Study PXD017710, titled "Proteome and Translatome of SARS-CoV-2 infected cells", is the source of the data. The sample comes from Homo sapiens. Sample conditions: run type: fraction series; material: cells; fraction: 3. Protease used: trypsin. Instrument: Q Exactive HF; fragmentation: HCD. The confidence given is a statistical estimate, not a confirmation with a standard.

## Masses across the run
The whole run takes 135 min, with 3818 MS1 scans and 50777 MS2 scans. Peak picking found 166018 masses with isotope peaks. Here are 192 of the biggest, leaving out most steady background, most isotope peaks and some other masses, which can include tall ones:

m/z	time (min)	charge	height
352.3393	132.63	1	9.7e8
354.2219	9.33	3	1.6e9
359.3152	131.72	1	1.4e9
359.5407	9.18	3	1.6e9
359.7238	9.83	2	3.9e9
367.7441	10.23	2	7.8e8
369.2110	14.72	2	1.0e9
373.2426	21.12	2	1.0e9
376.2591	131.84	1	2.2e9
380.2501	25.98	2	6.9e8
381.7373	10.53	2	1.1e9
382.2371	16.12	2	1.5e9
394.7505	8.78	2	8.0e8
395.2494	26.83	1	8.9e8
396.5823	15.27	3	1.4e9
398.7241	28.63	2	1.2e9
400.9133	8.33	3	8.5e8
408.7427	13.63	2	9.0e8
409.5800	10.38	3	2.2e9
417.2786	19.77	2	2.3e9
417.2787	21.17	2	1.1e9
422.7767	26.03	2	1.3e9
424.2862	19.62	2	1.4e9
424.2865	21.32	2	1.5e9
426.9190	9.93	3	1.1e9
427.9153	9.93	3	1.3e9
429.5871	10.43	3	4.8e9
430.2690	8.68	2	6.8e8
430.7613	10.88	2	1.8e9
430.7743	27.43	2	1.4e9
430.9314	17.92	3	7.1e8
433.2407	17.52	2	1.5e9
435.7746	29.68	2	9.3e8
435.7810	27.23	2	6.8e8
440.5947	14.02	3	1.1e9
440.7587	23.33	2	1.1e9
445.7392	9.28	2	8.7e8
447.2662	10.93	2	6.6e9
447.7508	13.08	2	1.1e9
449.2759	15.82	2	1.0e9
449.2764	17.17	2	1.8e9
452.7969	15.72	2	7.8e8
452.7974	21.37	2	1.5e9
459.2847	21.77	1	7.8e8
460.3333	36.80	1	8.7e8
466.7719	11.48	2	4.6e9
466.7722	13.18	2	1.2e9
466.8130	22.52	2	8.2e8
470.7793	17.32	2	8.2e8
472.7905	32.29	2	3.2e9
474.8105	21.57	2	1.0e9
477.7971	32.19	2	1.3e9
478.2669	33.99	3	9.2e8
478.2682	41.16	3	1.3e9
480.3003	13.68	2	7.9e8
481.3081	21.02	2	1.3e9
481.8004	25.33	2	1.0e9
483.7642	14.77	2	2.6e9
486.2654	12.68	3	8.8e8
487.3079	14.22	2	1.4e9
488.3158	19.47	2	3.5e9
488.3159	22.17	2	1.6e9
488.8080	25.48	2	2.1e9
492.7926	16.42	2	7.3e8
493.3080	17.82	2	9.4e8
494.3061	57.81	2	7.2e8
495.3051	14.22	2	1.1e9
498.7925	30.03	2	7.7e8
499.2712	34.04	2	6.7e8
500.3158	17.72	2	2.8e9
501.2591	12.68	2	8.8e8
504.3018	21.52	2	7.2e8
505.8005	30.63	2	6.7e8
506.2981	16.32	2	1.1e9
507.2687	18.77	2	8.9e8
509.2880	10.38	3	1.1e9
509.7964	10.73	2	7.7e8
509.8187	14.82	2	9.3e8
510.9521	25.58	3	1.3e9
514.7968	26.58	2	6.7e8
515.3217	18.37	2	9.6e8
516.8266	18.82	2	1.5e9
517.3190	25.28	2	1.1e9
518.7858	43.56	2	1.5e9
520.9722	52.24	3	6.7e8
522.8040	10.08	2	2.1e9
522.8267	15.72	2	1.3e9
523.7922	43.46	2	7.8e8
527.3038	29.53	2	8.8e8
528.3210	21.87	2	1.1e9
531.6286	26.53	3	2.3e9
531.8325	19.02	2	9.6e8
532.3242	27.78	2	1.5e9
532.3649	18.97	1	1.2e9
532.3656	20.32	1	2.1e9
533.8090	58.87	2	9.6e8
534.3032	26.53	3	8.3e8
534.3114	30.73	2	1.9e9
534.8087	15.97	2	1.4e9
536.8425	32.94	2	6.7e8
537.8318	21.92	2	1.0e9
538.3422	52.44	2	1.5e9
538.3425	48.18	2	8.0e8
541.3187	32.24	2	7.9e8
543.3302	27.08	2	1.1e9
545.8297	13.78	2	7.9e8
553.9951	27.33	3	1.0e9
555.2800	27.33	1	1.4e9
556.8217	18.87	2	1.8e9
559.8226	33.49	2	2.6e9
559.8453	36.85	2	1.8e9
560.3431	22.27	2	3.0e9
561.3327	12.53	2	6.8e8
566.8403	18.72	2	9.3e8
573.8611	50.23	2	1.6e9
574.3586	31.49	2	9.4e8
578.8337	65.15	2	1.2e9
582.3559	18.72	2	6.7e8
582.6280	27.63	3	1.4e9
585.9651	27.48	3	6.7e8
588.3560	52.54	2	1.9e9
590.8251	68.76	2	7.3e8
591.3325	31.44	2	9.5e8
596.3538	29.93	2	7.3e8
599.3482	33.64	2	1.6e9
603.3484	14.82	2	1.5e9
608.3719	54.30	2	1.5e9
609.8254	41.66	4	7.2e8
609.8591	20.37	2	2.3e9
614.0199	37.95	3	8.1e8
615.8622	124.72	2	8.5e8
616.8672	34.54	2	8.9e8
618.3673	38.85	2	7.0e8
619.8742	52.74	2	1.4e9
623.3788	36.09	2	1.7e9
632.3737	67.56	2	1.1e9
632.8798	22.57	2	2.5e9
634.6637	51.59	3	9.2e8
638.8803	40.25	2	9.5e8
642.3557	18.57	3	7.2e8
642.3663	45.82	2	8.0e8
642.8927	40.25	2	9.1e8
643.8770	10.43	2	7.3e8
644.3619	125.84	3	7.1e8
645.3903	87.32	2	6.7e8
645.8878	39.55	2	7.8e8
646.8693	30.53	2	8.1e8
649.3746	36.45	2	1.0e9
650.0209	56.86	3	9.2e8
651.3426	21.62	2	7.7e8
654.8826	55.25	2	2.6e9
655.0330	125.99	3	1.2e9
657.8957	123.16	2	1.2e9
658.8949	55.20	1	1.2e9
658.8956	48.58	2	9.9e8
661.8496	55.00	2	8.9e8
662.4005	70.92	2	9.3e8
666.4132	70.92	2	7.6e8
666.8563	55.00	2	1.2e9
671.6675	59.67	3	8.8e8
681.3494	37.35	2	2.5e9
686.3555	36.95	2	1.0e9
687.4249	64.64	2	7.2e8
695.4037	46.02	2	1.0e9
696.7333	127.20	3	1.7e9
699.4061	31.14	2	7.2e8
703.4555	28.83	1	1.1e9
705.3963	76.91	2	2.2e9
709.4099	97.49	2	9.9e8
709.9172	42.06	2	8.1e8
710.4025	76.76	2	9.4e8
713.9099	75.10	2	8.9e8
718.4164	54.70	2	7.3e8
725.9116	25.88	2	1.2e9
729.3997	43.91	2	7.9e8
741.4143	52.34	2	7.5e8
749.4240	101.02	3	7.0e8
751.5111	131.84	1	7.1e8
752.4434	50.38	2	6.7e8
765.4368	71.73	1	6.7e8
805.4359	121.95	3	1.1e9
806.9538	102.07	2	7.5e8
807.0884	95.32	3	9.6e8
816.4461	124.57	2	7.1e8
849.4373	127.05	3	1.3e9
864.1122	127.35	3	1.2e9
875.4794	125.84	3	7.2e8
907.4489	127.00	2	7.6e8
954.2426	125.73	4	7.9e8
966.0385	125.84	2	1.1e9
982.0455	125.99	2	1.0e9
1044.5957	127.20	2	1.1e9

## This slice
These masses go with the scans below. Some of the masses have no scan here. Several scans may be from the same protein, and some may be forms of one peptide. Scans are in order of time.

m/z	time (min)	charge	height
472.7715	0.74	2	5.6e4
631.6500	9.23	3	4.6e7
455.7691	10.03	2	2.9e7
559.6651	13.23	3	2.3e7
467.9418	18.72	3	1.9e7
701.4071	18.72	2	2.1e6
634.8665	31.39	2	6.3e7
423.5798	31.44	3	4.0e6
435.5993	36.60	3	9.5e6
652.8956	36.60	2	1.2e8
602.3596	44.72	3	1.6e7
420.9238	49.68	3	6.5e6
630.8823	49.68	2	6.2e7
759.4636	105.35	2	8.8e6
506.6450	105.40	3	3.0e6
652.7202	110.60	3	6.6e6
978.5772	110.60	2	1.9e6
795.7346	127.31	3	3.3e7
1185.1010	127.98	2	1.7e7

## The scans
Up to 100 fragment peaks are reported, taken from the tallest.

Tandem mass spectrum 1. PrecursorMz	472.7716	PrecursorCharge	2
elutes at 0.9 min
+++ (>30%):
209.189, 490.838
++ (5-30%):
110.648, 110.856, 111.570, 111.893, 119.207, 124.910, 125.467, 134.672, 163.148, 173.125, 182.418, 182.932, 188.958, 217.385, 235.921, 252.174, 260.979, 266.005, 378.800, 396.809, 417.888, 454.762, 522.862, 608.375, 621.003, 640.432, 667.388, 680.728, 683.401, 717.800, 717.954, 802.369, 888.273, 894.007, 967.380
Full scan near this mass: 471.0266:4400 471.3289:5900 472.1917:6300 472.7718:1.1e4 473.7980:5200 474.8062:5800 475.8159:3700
Best match: no peptide assigned

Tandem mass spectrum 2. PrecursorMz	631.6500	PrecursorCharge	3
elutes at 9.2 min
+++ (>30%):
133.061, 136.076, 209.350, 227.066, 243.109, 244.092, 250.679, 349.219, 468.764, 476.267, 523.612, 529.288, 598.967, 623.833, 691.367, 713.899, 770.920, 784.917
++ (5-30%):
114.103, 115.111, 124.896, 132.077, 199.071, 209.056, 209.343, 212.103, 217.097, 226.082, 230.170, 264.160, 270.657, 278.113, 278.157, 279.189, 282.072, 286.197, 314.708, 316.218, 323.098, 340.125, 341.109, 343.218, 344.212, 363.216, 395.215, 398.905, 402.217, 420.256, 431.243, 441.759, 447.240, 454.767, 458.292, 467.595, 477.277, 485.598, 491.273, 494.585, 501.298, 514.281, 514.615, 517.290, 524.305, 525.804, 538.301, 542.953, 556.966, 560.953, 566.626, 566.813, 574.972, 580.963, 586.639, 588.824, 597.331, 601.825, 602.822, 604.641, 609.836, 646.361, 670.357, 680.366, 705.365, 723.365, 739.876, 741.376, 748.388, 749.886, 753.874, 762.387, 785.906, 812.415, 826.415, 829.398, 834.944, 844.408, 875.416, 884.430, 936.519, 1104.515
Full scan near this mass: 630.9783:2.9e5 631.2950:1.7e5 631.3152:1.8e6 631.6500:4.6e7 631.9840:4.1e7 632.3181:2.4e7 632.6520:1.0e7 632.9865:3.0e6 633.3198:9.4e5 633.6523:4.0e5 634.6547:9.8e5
Best match: unidentified

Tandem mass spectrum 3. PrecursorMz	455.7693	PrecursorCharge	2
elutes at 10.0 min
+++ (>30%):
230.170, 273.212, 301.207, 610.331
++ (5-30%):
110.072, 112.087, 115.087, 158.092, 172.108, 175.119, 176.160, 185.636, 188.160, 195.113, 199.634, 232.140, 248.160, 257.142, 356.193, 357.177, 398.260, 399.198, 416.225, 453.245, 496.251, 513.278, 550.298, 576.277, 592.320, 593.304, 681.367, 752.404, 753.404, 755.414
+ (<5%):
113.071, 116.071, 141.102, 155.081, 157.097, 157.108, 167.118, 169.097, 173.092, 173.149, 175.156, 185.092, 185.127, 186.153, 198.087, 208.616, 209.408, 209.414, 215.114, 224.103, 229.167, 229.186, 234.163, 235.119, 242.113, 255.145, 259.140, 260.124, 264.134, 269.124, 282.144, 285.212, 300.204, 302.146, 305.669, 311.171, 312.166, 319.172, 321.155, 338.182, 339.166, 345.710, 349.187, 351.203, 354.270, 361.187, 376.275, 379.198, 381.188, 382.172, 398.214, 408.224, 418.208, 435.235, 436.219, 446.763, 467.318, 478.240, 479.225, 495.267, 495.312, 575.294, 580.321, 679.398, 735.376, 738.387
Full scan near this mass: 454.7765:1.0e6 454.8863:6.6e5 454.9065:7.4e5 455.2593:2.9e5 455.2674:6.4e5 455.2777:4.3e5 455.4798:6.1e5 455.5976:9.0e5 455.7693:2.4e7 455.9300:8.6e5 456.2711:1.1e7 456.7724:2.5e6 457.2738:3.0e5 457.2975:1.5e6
Best match: (+229.16)-APPPSGR [high]
From: Histone deacetylase complex subunit SAP18 (SAP18, O00422)
Fragment ions: 112.087 (immonium R-17), 157.097 (int(PS-28)), 157.108 (y1-18), 158.092 (y1-17), 167.118 (int(PP-28)), 175.119 (y1), 185.092 (int(PS)), 195.113 (int(PP)), 208.616 (y4^2+), 215.114 (y2-17), 224.103 (int(PSG-18)), 230.170 (whole tag), 232.140 (y2), 242.113 (int(PSG)), 257.142 (y5^2+), 264.134 (int(PPS-18)), 273.212 (a1), 282.144 (int(PPS)), 301.207 (b1), 302.146 (y3-17), 305.669 (y6^2+), 319.172 (y3), 339.166 (int(PPSG)), 379.198 (int(PPPS)), 398.214 (y4-18), 398.260 (b2), 399.198 (y4-17), 416.225 (y4), 436.219 (int(PPPSG)), 446.763 (precursor-18^2+), 467.318 (a3), 495.267 (y5-18), 495.312 (b3), 496.251 (y5-17), 513.278 (y5), 592.320 (y6-18), 593.304 (y6-17), 610.331 (y6), 679.398 (b5)

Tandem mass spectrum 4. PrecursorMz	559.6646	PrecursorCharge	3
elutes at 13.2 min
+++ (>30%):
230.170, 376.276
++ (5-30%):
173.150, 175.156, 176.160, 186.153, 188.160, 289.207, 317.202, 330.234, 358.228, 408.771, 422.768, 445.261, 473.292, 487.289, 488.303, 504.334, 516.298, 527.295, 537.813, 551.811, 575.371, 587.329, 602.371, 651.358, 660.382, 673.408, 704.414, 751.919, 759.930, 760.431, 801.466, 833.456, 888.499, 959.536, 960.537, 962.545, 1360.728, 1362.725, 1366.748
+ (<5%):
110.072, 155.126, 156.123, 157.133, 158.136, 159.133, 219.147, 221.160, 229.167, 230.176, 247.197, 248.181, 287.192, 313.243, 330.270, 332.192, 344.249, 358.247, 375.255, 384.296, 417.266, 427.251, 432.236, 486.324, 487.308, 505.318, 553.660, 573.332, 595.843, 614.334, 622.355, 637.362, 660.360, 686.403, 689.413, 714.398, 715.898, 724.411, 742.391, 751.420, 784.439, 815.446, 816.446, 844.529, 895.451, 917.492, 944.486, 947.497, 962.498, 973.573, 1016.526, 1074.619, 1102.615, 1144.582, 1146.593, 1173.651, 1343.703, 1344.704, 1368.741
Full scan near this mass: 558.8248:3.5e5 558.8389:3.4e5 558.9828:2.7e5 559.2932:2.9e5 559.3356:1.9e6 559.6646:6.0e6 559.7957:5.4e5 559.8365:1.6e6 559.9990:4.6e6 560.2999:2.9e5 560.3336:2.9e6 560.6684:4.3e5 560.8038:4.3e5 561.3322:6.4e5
Best match: (+229.16)-QK(+229.16)EEEAQK(+229.16) [high]
From: Protein FAM107B (FAM107B, Q9H098)
Fragment ions: 230.170 (whole tag), 330.234 (a1), 358.228 (b1), 358.247 (b2^2+), 376.276 (y1), 422.768 (b3^2+), 486.324 (y2-18), 487.289 (b4^2+), 487.308 (y2-17), 504.334 (y2), 551.811 (b5^2+), 553.660 (precursor-18^3+), 575.371 (y3), 587.329 (b6^2+), 651.358 (b7^2+), 660.382 (y7^2+), 686.403 (y4-18), 704.414 (y4), 815.446 (y5-18), 833.456 (y5), 844.529 (b3), 944.486 (y6-18), 962.498 (y6), 973.573 (b4), 1074.619 (a5), 1102.615 (b5), 1173.651 (b6)

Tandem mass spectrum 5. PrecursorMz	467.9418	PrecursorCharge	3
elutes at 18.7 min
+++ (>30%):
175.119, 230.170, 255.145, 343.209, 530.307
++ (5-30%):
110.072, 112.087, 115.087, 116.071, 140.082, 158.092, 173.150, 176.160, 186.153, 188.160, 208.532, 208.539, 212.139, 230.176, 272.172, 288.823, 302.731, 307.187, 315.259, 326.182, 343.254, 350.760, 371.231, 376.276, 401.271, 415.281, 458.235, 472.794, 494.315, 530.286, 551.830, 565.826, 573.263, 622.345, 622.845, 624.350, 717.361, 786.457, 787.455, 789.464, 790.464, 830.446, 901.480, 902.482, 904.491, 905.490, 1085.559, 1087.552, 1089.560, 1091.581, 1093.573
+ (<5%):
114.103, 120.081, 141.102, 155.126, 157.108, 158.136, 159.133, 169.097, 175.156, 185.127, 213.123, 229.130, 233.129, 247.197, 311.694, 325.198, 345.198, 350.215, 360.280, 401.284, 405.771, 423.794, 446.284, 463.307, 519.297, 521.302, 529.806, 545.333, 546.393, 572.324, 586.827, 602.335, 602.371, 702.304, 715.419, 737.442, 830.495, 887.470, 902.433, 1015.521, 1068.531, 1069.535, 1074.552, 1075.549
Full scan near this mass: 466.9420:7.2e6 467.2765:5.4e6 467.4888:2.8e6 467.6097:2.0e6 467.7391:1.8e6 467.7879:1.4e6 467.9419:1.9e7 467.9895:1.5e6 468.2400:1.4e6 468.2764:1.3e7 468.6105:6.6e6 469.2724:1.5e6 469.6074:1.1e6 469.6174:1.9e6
Best match: (+229.16)-IK(+229.16)EDDAPR [high]
From: Transcriptional repressor protein YY1 (YY1, P25490)
Fragment ions: 112.087 (immonium R-17), 141.102 (int(AP-28)), 157.108 (y1-18), 158.092 (y1-17), 169.097 (int(AP)), 175.119 (y1), 230.170 (whole tag), 255.145 (y2-17), 272.172 (y2), 315.259 (a1), 325.198 (y3-18), 326.182 (y3-17), 343.209 (y3), 343.254 (b1), 350.760 (b2^2+), 415.281 (b3^2+), 458.235 (y4), 472.794 (b4^2+), 521.302 (b5-18^2+), 530.286 (y7^2+), 530.307 (b5^2+), 565.826 (b6^2+), 573.263 (y5), 602.335 (int(K(+229.16)ED)), 702.304 (y6), 717.361 (int(K(+229.16)EDD))

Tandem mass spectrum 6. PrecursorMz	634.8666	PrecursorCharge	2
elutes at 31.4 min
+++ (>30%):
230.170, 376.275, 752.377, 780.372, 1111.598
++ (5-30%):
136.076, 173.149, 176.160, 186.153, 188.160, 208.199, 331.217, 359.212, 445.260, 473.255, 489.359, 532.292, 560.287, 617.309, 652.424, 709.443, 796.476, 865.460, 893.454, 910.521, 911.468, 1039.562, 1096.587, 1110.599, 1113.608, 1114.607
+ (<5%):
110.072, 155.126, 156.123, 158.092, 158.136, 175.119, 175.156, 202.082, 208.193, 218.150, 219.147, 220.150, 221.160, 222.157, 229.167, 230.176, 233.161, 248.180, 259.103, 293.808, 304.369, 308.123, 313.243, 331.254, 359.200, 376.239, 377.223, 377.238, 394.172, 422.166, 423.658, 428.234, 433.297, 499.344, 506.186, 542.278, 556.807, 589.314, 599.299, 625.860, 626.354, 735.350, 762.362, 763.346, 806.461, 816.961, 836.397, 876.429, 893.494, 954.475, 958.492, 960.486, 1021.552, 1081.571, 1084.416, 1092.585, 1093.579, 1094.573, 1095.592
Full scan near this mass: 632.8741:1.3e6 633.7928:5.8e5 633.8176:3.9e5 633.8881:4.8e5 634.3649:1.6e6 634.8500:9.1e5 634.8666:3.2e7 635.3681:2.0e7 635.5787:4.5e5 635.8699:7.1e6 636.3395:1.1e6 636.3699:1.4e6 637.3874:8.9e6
Best match: (+229.16)-ENSGYLK(+229.16) [high]
From: Mitochondrial import receptor subunit TOM70 (TOMM70, O94826)
Fragment ions: 136.076 (immonium Y), 202.082 (int(NS)), 230.170 (whole tag), 259.103 (int(NSG)), 308.123 (int(SGY)), 331.217 (a1), 359.212 (b1), 376.275 (y1), 422.166 (int(NSGY)), 445.260 (a2), 473.255 (b2), 489.359 (y2), 532.292 (a3), 542.278 (b3-18), 560.287 (b3), 589.314 (a4), 599.299 (b4-18), 617.309 (b4), 625.860 (precursor-18^2+), 626.354 (precursor-17^2+), 652.424 (y3), 709.443 (y4), 752.377 (a5), 762.362 (b5-18), 763.346 (b5-17), 780.372 (b5), 796.476 (y5), 865.460 (a6), 876.429 (b6-17), 893.454 (b6), 893.494 (y6-17), 910.521 (y6)

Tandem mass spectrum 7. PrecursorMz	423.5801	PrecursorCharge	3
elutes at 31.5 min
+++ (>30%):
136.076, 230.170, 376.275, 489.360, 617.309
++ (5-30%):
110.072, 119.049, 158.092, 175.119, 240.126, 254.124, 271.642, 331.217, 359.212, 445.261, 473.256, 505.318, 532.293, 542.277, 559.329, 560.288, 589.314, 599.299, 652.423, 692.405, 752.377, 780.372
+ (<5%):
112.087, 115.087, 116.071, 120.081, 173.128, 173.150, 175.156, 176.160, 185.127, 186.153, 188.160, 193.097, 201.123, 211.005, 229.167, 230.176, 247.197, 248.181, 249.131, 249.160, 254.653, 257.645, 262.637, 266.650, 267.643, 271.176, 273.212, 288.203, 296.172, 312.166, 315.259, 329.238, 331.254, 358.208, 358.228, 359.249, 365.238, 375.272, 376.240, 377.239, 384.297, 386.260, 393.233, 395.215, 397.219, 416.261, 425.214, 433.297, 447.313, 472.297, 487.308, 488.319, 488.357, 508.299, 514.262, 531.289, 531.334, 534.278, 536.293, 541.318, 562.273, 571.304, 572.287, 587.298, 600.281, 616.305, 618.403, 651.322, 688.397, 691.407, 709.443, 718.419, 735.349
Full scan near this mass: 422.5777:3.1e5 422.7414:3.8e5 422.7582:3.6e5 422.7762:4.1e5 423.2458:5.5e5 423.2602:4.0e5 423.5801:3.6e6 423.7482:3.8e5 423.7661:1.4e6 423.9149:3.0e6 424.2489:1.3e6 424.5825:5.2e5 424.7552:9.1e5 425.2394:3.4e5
The same neutral mass as scan 6, in a different charge state and at about the same time. The peaks in common include that scan's b2, b3, b4, b5, y1, y2, y3 and y4.
Best match: (+229.16)-ENSGYLK(+229.16) [high]
From: Mitochondrial import receptor subunit TOM70 (TOMM70, O94826)
Fragment ions: 136.076 (immonium Y), 230.170 (whole tag), 331.217 (a1), 359.212 (b1), 359.249 (y1-17), 376.275 (y1), 445.261 (a2), 473.256 (b2), 489.360 (y2), 532.293 (a3), 542.277 (b3-18), 560.288 (b3), 589.314 (a4), 599.299 (b4-18), 600.281 (b4-17), 617.309 (b4), 652.423 (y3), 709.443 (y4), 752.377 (a5), 780.372 (b5)

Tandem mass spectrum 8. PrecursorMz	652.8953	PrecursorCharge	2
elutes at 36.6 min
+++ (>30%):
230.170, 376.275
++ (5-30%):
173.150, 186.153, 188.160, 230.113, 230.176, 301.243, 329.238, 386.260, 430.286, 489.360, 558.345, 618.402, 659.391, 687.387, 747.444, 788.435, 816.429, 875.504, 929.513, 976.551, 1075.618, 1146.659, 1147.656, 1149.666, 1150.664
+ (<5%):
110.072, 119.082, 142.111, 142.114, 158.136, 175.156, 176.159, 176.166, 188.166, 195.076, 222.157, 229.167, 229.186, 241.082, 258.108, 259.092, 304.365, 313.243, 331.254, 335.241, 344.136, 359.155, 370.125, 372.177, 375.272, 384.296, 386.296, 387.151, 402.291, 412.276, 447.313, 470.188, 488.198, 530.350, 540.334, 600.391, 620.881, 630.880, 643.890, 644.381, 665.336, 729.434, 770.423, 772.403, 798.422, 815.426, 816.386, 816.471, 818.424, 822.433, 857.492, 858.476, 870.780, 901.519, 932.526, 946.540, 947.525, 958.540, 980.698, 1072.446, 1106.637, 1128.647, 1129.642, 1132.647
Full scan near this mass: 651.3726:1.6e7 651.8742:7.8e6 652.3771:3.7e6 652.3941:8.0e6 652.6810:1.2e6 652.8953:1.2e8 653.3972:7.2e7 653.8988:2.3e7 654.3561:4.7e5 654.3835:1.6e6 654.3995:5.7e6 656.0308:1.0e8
Best match: (+229.16)-VTQEEIK(+229.16) [high]
From: Histone deacetylase complex subunit SAP18 (SAP18, O00422)
Fragment ions: 230.113 (int(TQ)), 230.170 (whole tag), 241.082 (int(EE-18)), 258.108 (int(QE)), 259.092 (int(EE)), 301.243 (a1), 329.238 (b1), 359.155 (int(TQE)), 372.177 (int(EEI)), 376.275 (y1), 387.151 (int(QEE)), 402.291 (a2), 412.276 (b2-18), 430.286 (b2), 488.198 (int(TQEE)), 489.360 (y2), 530.350 (a3), 540.334 (b3-18), 558.345 (b3), 600.391 (y3-18), 618.402 (y3), 643.890 (precursor-18^2+), 644.381 (precursor-17^2+), 659.391 (a4), 687.387 (b4), 729.434 (y4-18), 747.444 (y4), 788.435 (a5), 798.422 (b5-18), 816.429 (b5), 857.492 (y5-18), 858.476 (y5-17), 875.504 (y5), 901.519 (a6), 929.513 (b6), 958.540 (y6-18), 976.551 (y6)

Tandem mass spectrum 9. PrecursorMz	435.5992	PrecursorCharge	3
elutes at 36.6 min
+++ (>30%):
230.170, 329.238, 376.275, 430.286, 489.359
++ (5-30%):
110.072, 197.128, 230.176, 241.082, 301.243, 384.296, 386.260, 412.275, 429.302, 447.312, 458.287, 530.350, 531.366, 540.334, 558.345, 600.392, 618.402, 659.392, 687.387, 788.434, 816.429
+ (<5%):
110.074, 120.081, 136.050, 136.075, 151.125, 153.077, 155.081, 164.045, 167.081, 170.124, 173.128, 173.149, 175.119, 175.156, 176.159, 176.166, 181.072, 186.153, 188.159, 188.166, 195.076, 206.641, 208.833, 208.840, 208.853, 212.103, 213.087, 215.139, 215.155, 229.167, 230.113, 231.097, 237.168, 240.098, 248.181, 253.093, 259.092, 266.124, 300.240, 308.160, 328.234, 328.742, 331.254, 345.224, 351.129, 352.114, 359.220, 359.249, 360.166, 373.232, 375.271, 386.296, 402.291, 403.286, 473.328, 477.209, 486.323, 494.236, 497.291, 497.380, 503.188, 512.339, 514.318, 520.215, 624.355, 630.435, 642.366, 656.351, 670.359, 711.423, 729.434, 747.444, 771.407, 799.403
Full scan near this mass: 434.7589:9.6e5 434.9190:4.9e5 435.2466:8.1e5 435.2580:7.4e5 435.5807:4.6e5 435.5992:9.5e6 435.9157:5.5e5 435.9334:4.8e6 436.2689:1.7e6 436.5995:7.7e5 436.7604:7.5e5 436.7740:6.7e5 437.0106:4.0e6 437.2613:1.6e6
The same neutral mass as scan 8, at another charge and at about the same time. The peaks in common include that scan's b2, b3, b4, b5, y1, y2, y3 and y4.
Best match: (+229.16)-VTQEEIK(+229.16) [high]
From: Histone deacetylase complex subunit SAP18 (SAP18, O00422)
Fragment ions: 212.103 (int(TQ-18)), 230.113 (int(TQ)), 230.170 (whole tag), 231.097 (int(EE-28)), 241.082 (int(EE-18)), 259.092 (int(EE)), 301.243 (a1), 329.238 (b1), 359.249 (y1-17), 376.275 (y1), 402.291 (a2), 412.275 (b2-18), 430.286 (b2), 489.359 (y2), 530.350 (a3), 540.334 (b3-18), 558.345 (b3), 600.392 (y3-18), 618.402 (y3), 659.392 (a4), 670.359 (b4-17), 687.387 (b4), 729.434 (y4-18), 747.444 (y4), 788.434 (a5), 799.403 (b5-17), 816.429 (b5)

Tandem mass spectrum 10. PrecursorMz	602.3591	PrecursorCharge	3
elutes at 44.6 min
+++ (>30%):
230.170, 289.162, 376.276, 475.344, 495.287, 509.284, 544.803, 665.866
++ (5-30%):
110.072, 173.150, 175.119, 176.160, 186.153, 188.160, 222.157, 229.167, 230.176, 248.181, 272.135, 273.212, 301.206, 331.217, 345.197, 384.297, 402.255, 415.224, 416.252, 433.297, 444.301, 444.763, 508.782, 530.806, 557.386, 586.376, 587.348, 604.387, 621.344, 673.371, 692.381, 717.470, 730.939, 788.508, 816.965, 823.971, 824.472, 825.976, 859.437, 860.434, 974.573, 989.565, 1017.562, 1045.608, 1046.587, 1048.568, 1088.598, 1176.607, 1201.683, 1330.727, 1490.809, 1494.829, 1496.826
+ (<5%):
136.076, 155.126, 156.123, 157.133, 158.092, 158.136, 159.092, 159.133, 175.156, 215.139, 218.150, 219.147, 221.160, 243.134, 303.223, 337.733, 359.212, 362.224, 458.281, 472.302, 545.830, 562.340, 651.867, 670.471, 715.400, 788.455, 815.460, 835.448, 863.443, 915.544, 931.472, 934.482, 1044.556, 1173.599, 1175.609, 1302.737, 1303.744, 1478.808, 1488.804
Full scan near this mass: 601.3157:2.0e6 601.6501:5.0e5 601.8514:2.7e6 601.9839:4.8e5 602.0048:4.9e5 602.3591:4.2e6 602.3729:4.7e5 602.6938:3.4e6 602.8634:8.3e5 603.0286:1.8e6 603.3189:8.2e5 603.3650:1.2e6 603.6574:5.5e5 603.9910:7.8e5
Best match: (+229.16)-DK(+229.16)EGEALEVK(+229.16) [high]
From: Mitochondrial import receptor subunit TOM70 (TOMM70, O94826)
Fragment ions: 230.170 (whole tag), 345.197 (b1), 376.276 (y1), 416.252 (b3^2+), 444.763 (b4^2+), 475.344 (y2), 509.284 (b5^2+), 544.803 (b6^2+), 586.376 (y3-18), 604.387 (y3), 665.866 (b8^2+), 673.371 (int(K(+229.16)EGE)), 715.400 (b9^2+), 717.470 (y4), 730.939 (y9^2+), 788.508 (y5), 974.573 (y7), 989.565 (a5), 1017.562 (b5), 1088.598 (b6), 1201.683 (b7), 1302.737 (a8), 1303.744 (a8 isotope), 1330.727 (b8)

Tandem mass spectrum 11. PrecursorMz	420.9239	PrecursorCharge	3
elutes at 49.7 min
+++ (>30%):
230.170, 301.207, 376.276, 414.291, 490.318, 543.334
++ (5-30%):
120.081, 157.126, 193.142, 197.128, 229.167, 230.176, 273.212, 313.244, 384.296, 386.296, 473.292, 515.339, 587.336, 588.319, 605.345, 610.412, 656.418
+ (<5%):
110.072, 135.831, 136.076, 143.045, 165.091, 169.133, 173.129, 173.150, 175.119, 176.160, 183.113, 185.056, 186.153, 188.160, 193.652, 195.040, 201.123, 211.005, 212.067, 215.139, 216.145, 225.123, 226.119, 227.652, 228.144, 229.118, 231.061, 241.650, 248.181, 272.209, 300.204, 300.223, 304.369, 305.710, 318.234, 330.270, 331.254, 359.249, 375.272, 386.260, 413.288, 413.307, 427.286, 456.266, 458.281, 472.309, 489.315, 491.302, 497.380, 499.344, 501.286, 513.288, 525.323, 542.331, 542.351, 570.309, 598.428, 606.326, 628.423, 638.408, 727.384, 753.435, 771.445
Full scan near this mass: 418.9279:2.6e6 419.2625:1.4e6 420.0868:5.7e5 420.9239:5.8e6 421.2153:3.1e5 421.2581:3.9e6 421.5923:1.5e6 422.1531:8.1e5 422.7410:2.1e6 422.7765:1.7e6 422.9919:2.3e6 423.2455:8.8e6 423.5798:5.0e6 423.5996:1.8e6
Best match: (+229.16)-AIEIDNK(+229.16) [high]
From: Mitochondrial import receptor subunit TOM70 (TOMM70, O94826)
Fragment ions: 201.123 (int(ID-28)), 229.118 (int(ID)), 230.170 (whole tag), 273.212 (a1), 301.207 (b1), 359.249 (y1-17), 376.276 (y1), 386.296 (a2), 414.291 (b2), 472.309 (y2-18), 473.292 (y2-17), 490.318 (y2), 515.339 (a3), 525.323 (b3-18), 543.334 (b3), 587.336 (y3-18), 588.319 (y3-17), 605.345 (y3), 628.423 (a4), 638.408 (b4-18), 656.418 (b4), 753.435 (b5-18), 771.445 (b5)

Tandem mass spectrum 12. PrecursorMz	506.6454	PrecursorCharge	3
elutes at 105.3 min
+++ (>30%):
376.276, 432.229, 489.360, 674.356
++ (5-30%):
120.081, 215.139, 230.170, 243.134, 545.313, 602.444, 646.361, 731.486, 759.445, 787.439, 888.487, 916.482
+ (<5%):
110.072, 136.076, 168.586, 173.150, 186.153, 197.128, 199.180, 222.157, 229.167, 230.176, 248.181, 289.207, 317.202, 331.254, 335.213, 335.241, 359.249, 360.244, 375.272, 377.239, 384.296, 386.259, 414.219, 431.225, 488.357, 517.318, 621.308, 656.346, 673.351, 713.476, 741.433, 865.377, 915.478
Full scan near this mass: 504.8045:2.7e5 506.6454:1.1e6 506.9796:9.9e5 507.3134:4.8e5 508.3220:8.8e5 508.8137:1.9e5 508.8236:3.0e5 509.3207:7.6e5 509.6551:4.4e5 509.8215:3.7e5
Best match: (+229.16)-SDLEIELLK(+229.16) [high]
From: Protein FAM107B (FAM107B, Q9H098)
Fragment ions: 215.139 (int(LE-28)), 230.170 (whole tag), 243.134 (int(LE)), 289.207 (a1), 317.202 (b1), 359.249 (y1-17), 376.276 (y1), 414.219 (b2-18), 432.229 (b2), 489.360 (y2), 517.318 (a3), 545.313 (b3), 602.444 (y3), 646.361 (a4), 656.346 (b4-18), 674.356 (b4), 713.476 (y4-18), 731.486 (y4), 759.445 (a5), 787.439 (b5), 888.487 (a6), 916.482 (b6)

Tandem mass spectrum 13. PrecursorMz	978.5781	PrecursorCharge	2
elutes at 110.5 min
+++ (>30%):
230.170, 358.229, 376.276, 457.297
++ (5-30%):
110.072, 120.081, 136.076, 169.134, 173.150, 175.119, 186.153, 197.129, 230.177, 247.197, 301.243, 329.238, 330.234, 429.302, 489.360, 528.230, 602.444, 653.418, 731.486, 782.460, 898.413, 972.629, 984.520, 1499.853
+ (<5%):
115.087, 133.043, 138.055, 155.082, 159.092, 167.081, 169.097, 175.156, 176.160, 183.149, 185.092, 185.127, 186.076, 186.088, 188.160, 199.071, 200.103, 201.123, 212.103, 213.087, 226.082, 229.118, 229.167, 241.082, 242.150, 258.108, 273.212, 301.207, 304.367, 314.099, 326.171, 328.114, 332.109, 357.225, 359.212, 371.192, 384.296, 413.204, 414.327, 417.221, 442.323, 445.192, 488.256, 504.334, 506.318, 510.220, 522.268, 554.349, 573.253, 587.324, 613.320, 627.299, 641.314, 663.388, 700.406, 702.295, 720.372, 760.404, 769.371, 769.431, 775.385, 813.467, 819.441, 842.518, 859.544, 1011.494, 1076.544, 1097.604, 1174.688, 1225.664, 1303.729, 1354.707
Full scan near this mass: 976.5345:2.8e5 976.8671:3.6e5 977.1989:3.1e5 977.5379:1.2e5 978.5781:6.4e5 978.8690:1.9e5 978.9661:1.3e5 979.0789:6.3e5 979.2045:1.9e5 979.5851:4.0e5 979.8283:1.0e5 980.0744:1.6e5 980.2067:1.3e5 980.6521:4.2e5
Best match: (+229.16)-QVPVESDLQEIIK(+229.16) [high]
From: Serine/threonine-protein kinase 3 (STK3, Q13188) (or a close relative)
Fragment ions: 169.134 (int(VP-28)), 197.129 (int(VP)), 201.123 (int(VE-28)), 229.118 (int(VE)), 230.170 (whole tag), 242.150 (int(LQ)), 258.108 (int(QE)), 314.099 (int(ESD-18)), 326.171 (int(PVE)), 330.234 (a1), 332.109 (int(ESD)), 358.229 (b1), 371.192 (int(LQE)), 376.276 (y1), 413.204 (int(PVES)), 429.302 (a2), 445.192 (int(ESDL)), 457.297 (b2), 489.360 (y2), 528.230 (int(PVESD)), 554.349 (b3), 602.444 (y3), 641.314 (int(PVESDL)), 653.418 (b4), 731.486 (y4), 782.460 (b5), 842.518 (y5-17), 859.544 (y5), 972.629 (y6), 984.520 (b7), 1097.604 (b8), 1174.688 (y8), 1225.664 (b9), 1303.729 (y9), 1354.707 (b10), 1499.853 (y11)

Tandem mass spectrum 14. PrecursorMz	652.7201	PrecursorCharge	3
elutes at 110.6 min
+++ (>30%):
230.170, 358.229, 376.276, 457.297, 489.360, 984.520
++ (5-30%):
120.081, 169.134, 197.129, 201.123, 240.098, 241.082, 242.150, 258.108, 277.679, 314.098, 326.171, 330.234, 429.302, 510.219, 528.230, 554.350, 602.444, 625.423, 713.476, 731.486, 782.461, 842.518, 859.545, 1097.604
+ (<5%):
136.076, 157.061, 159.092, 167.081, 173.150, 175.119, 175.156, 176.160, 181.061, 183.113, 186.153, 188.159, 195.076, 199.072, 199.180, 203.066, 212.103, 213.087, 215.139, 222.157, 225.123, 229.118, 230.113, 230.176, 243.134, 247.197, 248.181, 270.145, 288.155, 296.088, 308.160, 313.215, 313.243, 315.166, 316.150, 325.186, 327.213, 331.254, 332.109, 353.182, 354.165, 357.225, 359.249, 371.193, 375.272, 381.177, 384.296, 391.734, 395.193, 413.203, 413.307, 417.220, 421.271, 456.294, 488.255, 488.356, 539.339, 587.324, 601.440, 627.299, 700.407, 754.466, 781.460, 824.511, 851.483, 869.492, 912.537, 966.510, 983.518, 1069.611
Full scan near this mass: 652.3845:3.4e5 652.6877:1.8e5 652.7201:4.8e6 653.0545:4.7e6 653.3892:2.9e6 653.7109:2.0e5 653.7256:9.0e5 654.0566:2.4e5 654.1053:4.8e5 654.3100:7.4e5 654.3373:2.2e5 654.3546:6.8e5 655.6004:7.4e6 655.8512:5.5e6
The same neutral mass as scan 13, at another charge and at about the same time. Shared peaks include that scan's b5, b7, b8, y1, y2, y3, y4 and y5.
Best match: (+229.16)-QVPVESDLQEIIK(+229.16) [high]
From: Serine/threonine-protein kinase 3 (STK3, Q13188) (or a close relative)
Fragment ions: 169.134 (int(VP-28)), 197.129 (int(VP)), 201.123 (int(VE-28)), 203.066 (int(SD)), 215.139 (int(EI-28)), 225.123 (int(EI-18)), 229.118 (int(VE)), 230.113 (int(QE-28)), 230.170 (whole tag), 240.098 (int(QE-18)), 242.150 (int(LQ)), 243.134 (int(EI)), 258.108 (int(QE)), 308.160 (int(PVE-18)), 314.098 (int(ESD-18)), 316.150 (int(VES)), 326.171 (int(PVE)), 330.234 (a1), 332.109 (int(ESD)), 353.182 (int(LQE-18)), 358.229 (b1), 359.249 (y1-17), 371.193 (int(LQE)), 376.276 (y1), 413.203 (int(PVES)), 421.271 (y5-18^2+), 429.302 (a2), 457.297 (b2), 489.360 (y2), 528.230 (int(PVESD)), 554.350 (b3), 602.444 (y3), 713.476 (y4-18), 731.486 (y4), 754.466 (a5), 782.461 (b5), 842.518 (y5-17), 851.483 (b6-18), 859.545 (y5), 869.492 (b6), 966.510 (b7-18), 984.520 (b7), 1069.611 (a8), 1097.604 (b8)

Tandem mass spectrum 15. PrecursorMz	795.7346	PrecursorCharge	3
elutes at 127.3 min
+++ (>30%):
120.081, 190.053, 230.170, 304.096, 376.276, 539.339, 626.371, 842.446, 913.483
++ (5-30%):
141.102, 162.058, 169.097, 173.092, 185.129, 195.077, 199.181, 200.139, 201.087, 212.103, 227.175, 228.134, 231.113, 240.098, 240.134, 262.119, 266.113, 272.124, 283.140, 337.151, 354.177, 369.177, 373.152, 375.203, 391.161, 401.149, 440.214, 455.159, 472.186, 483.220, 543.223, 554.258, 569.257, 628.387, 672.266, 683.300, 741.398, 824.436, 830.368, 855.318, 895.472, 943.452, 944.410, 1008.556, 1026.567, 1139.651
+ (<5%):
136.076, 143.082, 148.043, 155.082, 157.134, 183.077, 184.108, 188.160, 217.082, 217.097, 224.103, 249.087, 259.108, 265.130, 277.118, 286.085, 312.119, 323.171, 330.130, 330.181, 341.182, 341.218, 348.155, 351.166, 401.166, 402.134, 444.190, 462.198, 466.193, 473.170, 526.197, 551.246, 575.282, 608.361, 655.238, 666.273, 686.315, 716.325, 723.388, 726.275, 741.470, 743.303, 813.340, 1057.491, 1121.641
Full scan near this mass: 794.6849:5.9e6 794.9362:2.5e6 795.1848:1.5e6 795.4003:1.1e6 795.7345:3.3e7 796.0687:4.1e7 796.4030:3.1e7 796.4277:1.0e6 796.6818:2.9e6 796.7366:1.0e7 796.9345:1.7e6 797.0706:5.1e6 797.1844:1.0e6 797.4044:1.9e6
Best match: (+42.01)-M(+15.99)NPAAEAEFNILLATDSYK(+229.16) [high]
From: Nicotinamide phosphoribosyltransferase (NAMPT, P43490)
Fragment ions: 120.081 (immonium F), 136.076 (immonium Y), 141.102 (int(PA-28)), 143.082 (int(AA)), 155.082 (int(AT-18)), 157.134 (int(LA-28)), 162.058 (a1), 169.097 (int(PA)), 173.092 (int(AT)), 183.077 (int(AE-18)), 184.108 (int(NP-28)), 185.129 (int(LA)), 190.053 (b1), 199.181 (int(IL-28)), 200.139 (int(NI-28)), 201.087 (int(AE)), 212.103 (int(NP)), 217.082 (int(TD)), 227.175 (int(IL)), 228.134 (int(NI)), 230.170 (whole tag), 240.098 (b2-64), 240.134 (int(PAA)), 259.108 (int(EF-18)), 262.119 (int(FN)), 272.124 (int(AAE)), 277.118 (int(EF)), 283.140 (int(NPA)), 286.085 (b2-18), 304.096 (b2), 312.119 (int(EAE-18)), 330.130 (int(EAE)), 337.151 (b3-64), 341.218 (int(NIL)), 348.155 (int(AEF)), 354.177 (int(NPAA)), 369.177 (int(PAAE)), 373.152 (a3), 375.203 (int(FNI)), 376.276 (y1), 391.161 (int(EFN)), 401.149 (b3), 401.166 (int(AEAE)), 440.214 (int(PAAEA)), 444.190 (a4), 455.159 (b4-17), 462.198 (int(AEFN)), 472.186 (b4), 526.197 (b5-17), 539.339 (y2), 543.223 (b5), 569.257 (int(PAAEAE)), 608.361 (y3-18), 626.371 (y3), 655.238 (b6-17), 672.266 (b6), 723.388 (y4-18), 726.275 (b7-17), 741.398 (y4), 743.303 (b7), 824.436 (y5-18), 842.446 (y5), 855.318 (b8-17), 895.472 (y6-18), 913.483 (y6), 1008.556 (y7-18), 1026.567 (y7), 1121.641 (y8-18), 1139.651 (y8)

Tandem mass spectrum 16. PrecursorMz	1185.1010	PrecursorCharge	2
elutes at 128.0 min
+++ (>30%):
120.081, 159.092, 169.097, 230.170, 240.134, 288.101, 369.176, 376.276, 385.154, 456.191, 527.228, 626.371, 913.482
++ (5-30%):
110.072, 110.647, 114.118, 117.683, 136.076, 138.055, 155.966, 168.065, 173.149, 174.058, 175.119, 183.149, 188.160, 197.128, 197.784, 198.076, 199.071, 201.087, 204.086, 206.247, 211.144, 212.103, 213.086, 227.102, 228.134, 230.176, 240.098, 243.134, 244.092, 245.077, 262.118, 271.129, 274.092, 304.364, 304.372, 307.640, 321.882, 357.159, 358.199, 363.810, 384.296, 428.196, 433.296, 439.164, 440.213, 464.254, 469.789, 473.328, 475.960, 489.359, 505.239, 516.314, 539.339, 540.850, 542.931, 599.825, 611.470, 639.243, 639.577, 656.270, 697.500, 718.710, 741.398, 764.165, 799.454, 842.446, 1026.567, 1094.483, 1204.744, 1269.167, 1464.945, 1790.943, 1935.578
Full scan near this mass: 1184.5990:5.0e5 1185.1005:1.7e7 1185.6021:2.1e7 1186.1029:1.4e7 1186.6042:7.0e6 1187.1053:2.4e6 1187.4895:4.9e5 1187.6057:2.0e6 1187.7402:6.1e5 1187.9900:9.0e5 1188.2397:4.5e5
Relative to scan 15, this peptide measures about 15.99 Da lighter. The peaks in common include scan 15's y1, y2, y3, y4, y5, y6 and y7. Moved by the same mass: scan 15's b1 to 174.058, b2 to 288.101, b3 to 385.154, b4 to 456.191, b5 to 527.228.
Best match: (+42.01)-MNPAAEAEFNILLATDSYK(+229.16) [high]
From: Nicotinamide phosphoribosyltransferase (NAMPT, P43490)
Fragment ions: 120.081 (immonium F), 136.076 (immonium Y), 174.058 (b1), 230.170 (whole tag), 240.134 (int(PAA)), 288.101 (b2), 357.159 (a3), 369.176 (int(PAAE)), 376.276 (y1), 385.154 (b3), 428.196 (a4), 439.164 (b4-17), 440.213 (int(PAAEA)), 456.191 (b4), 527.228 (b5), 539.339 (y2), 626.371 (y3), 639.243 (b6-17), 656.270 (b6), 741.398 (y4), 842.446 (y5), 913.482 (y6), 1026.567 (y7)

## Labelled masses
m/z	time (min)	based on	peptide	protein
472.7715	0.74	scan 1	not assigned	-
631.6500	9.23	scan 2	not assigned	-
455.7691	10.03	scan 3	(+229.16)-APPPSGR	SAP18
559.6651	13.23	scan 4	(+229.16)-QK(+229.16)EEEAQK(+229.16)	FAM107B
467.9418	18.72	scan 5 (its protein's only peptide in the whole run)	(+229.16)-IK(+229.16)EDDAPR	YY1 (rests on one peptide)
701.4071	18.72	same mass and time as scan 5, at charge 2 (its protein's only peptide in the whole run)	(+229.16)-IK(+229.16)EDDAPR	YY1 (rests on one peptide)
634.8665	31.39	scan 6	(+229.16)-ENSGYLK(+229.16)	TOMM70
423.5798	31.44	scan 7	(+229.16)-ENSGYLK(+229.16)	TOMM70
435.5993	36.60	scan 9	(+229.16)-VTQEEIK(+229.16)	SAP18
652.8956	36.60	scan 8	(+229.16)-VTQEEIK(+229.16)	SAP18
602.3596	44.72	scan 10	(+229.16)-DK(+229.16)EGEALEVK(+229.16)	TOMM70
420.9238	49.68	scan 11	(+229.16)-AIEIDNK(+229.16)	TOMM70
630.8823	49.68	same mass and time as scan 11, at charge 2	(+229.16)-AIEIDNK(+229.16)	TOMM70
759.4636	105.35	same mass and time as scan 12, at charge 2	(+229.16)-SDLEIELLK(+229.16)	FAM107B
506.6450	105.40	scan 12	(+229.16)-SDLEIELLK(+229.16)	FAM107B
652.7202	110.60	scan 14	(+229.16)-QVPVESDLQEIIK(+229.16)	STK3 (or a close relative)
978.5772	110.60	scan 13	(+229.16)-QVPVESDLQEIIK(+229.16)	STK3 (or a close relative)
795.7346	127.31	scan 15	(+42.01)-M(+15.99)NPAAEAEFNILLATDSYK(+229.16)	NAMPT
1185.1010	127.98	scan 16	(+42.01)-MNPAAEAEFNILLATDSYK(+229.16)	NAMPT

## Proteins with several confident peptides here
- Scans 3, 8 and 9: 2 peptides of Histone deacetylase complex subunit SAP18 (SAP18, O00422). These scans cover residues 7-13 and 143-149 of its 153 residues.
- Scans 4 and 12: 2 peptides of Protein FAM107B (FAM107B, Q9H098). These scans cover residues 68-75 and 78-86 of its 131 residues.
- Scans 6, 7, 10 and 11: 3 peptides of Mitochondrial import receptor subunit TOM70 (TOMM70, O94826). These scans cover residues 284-300 and 537-543 of its 608 residues.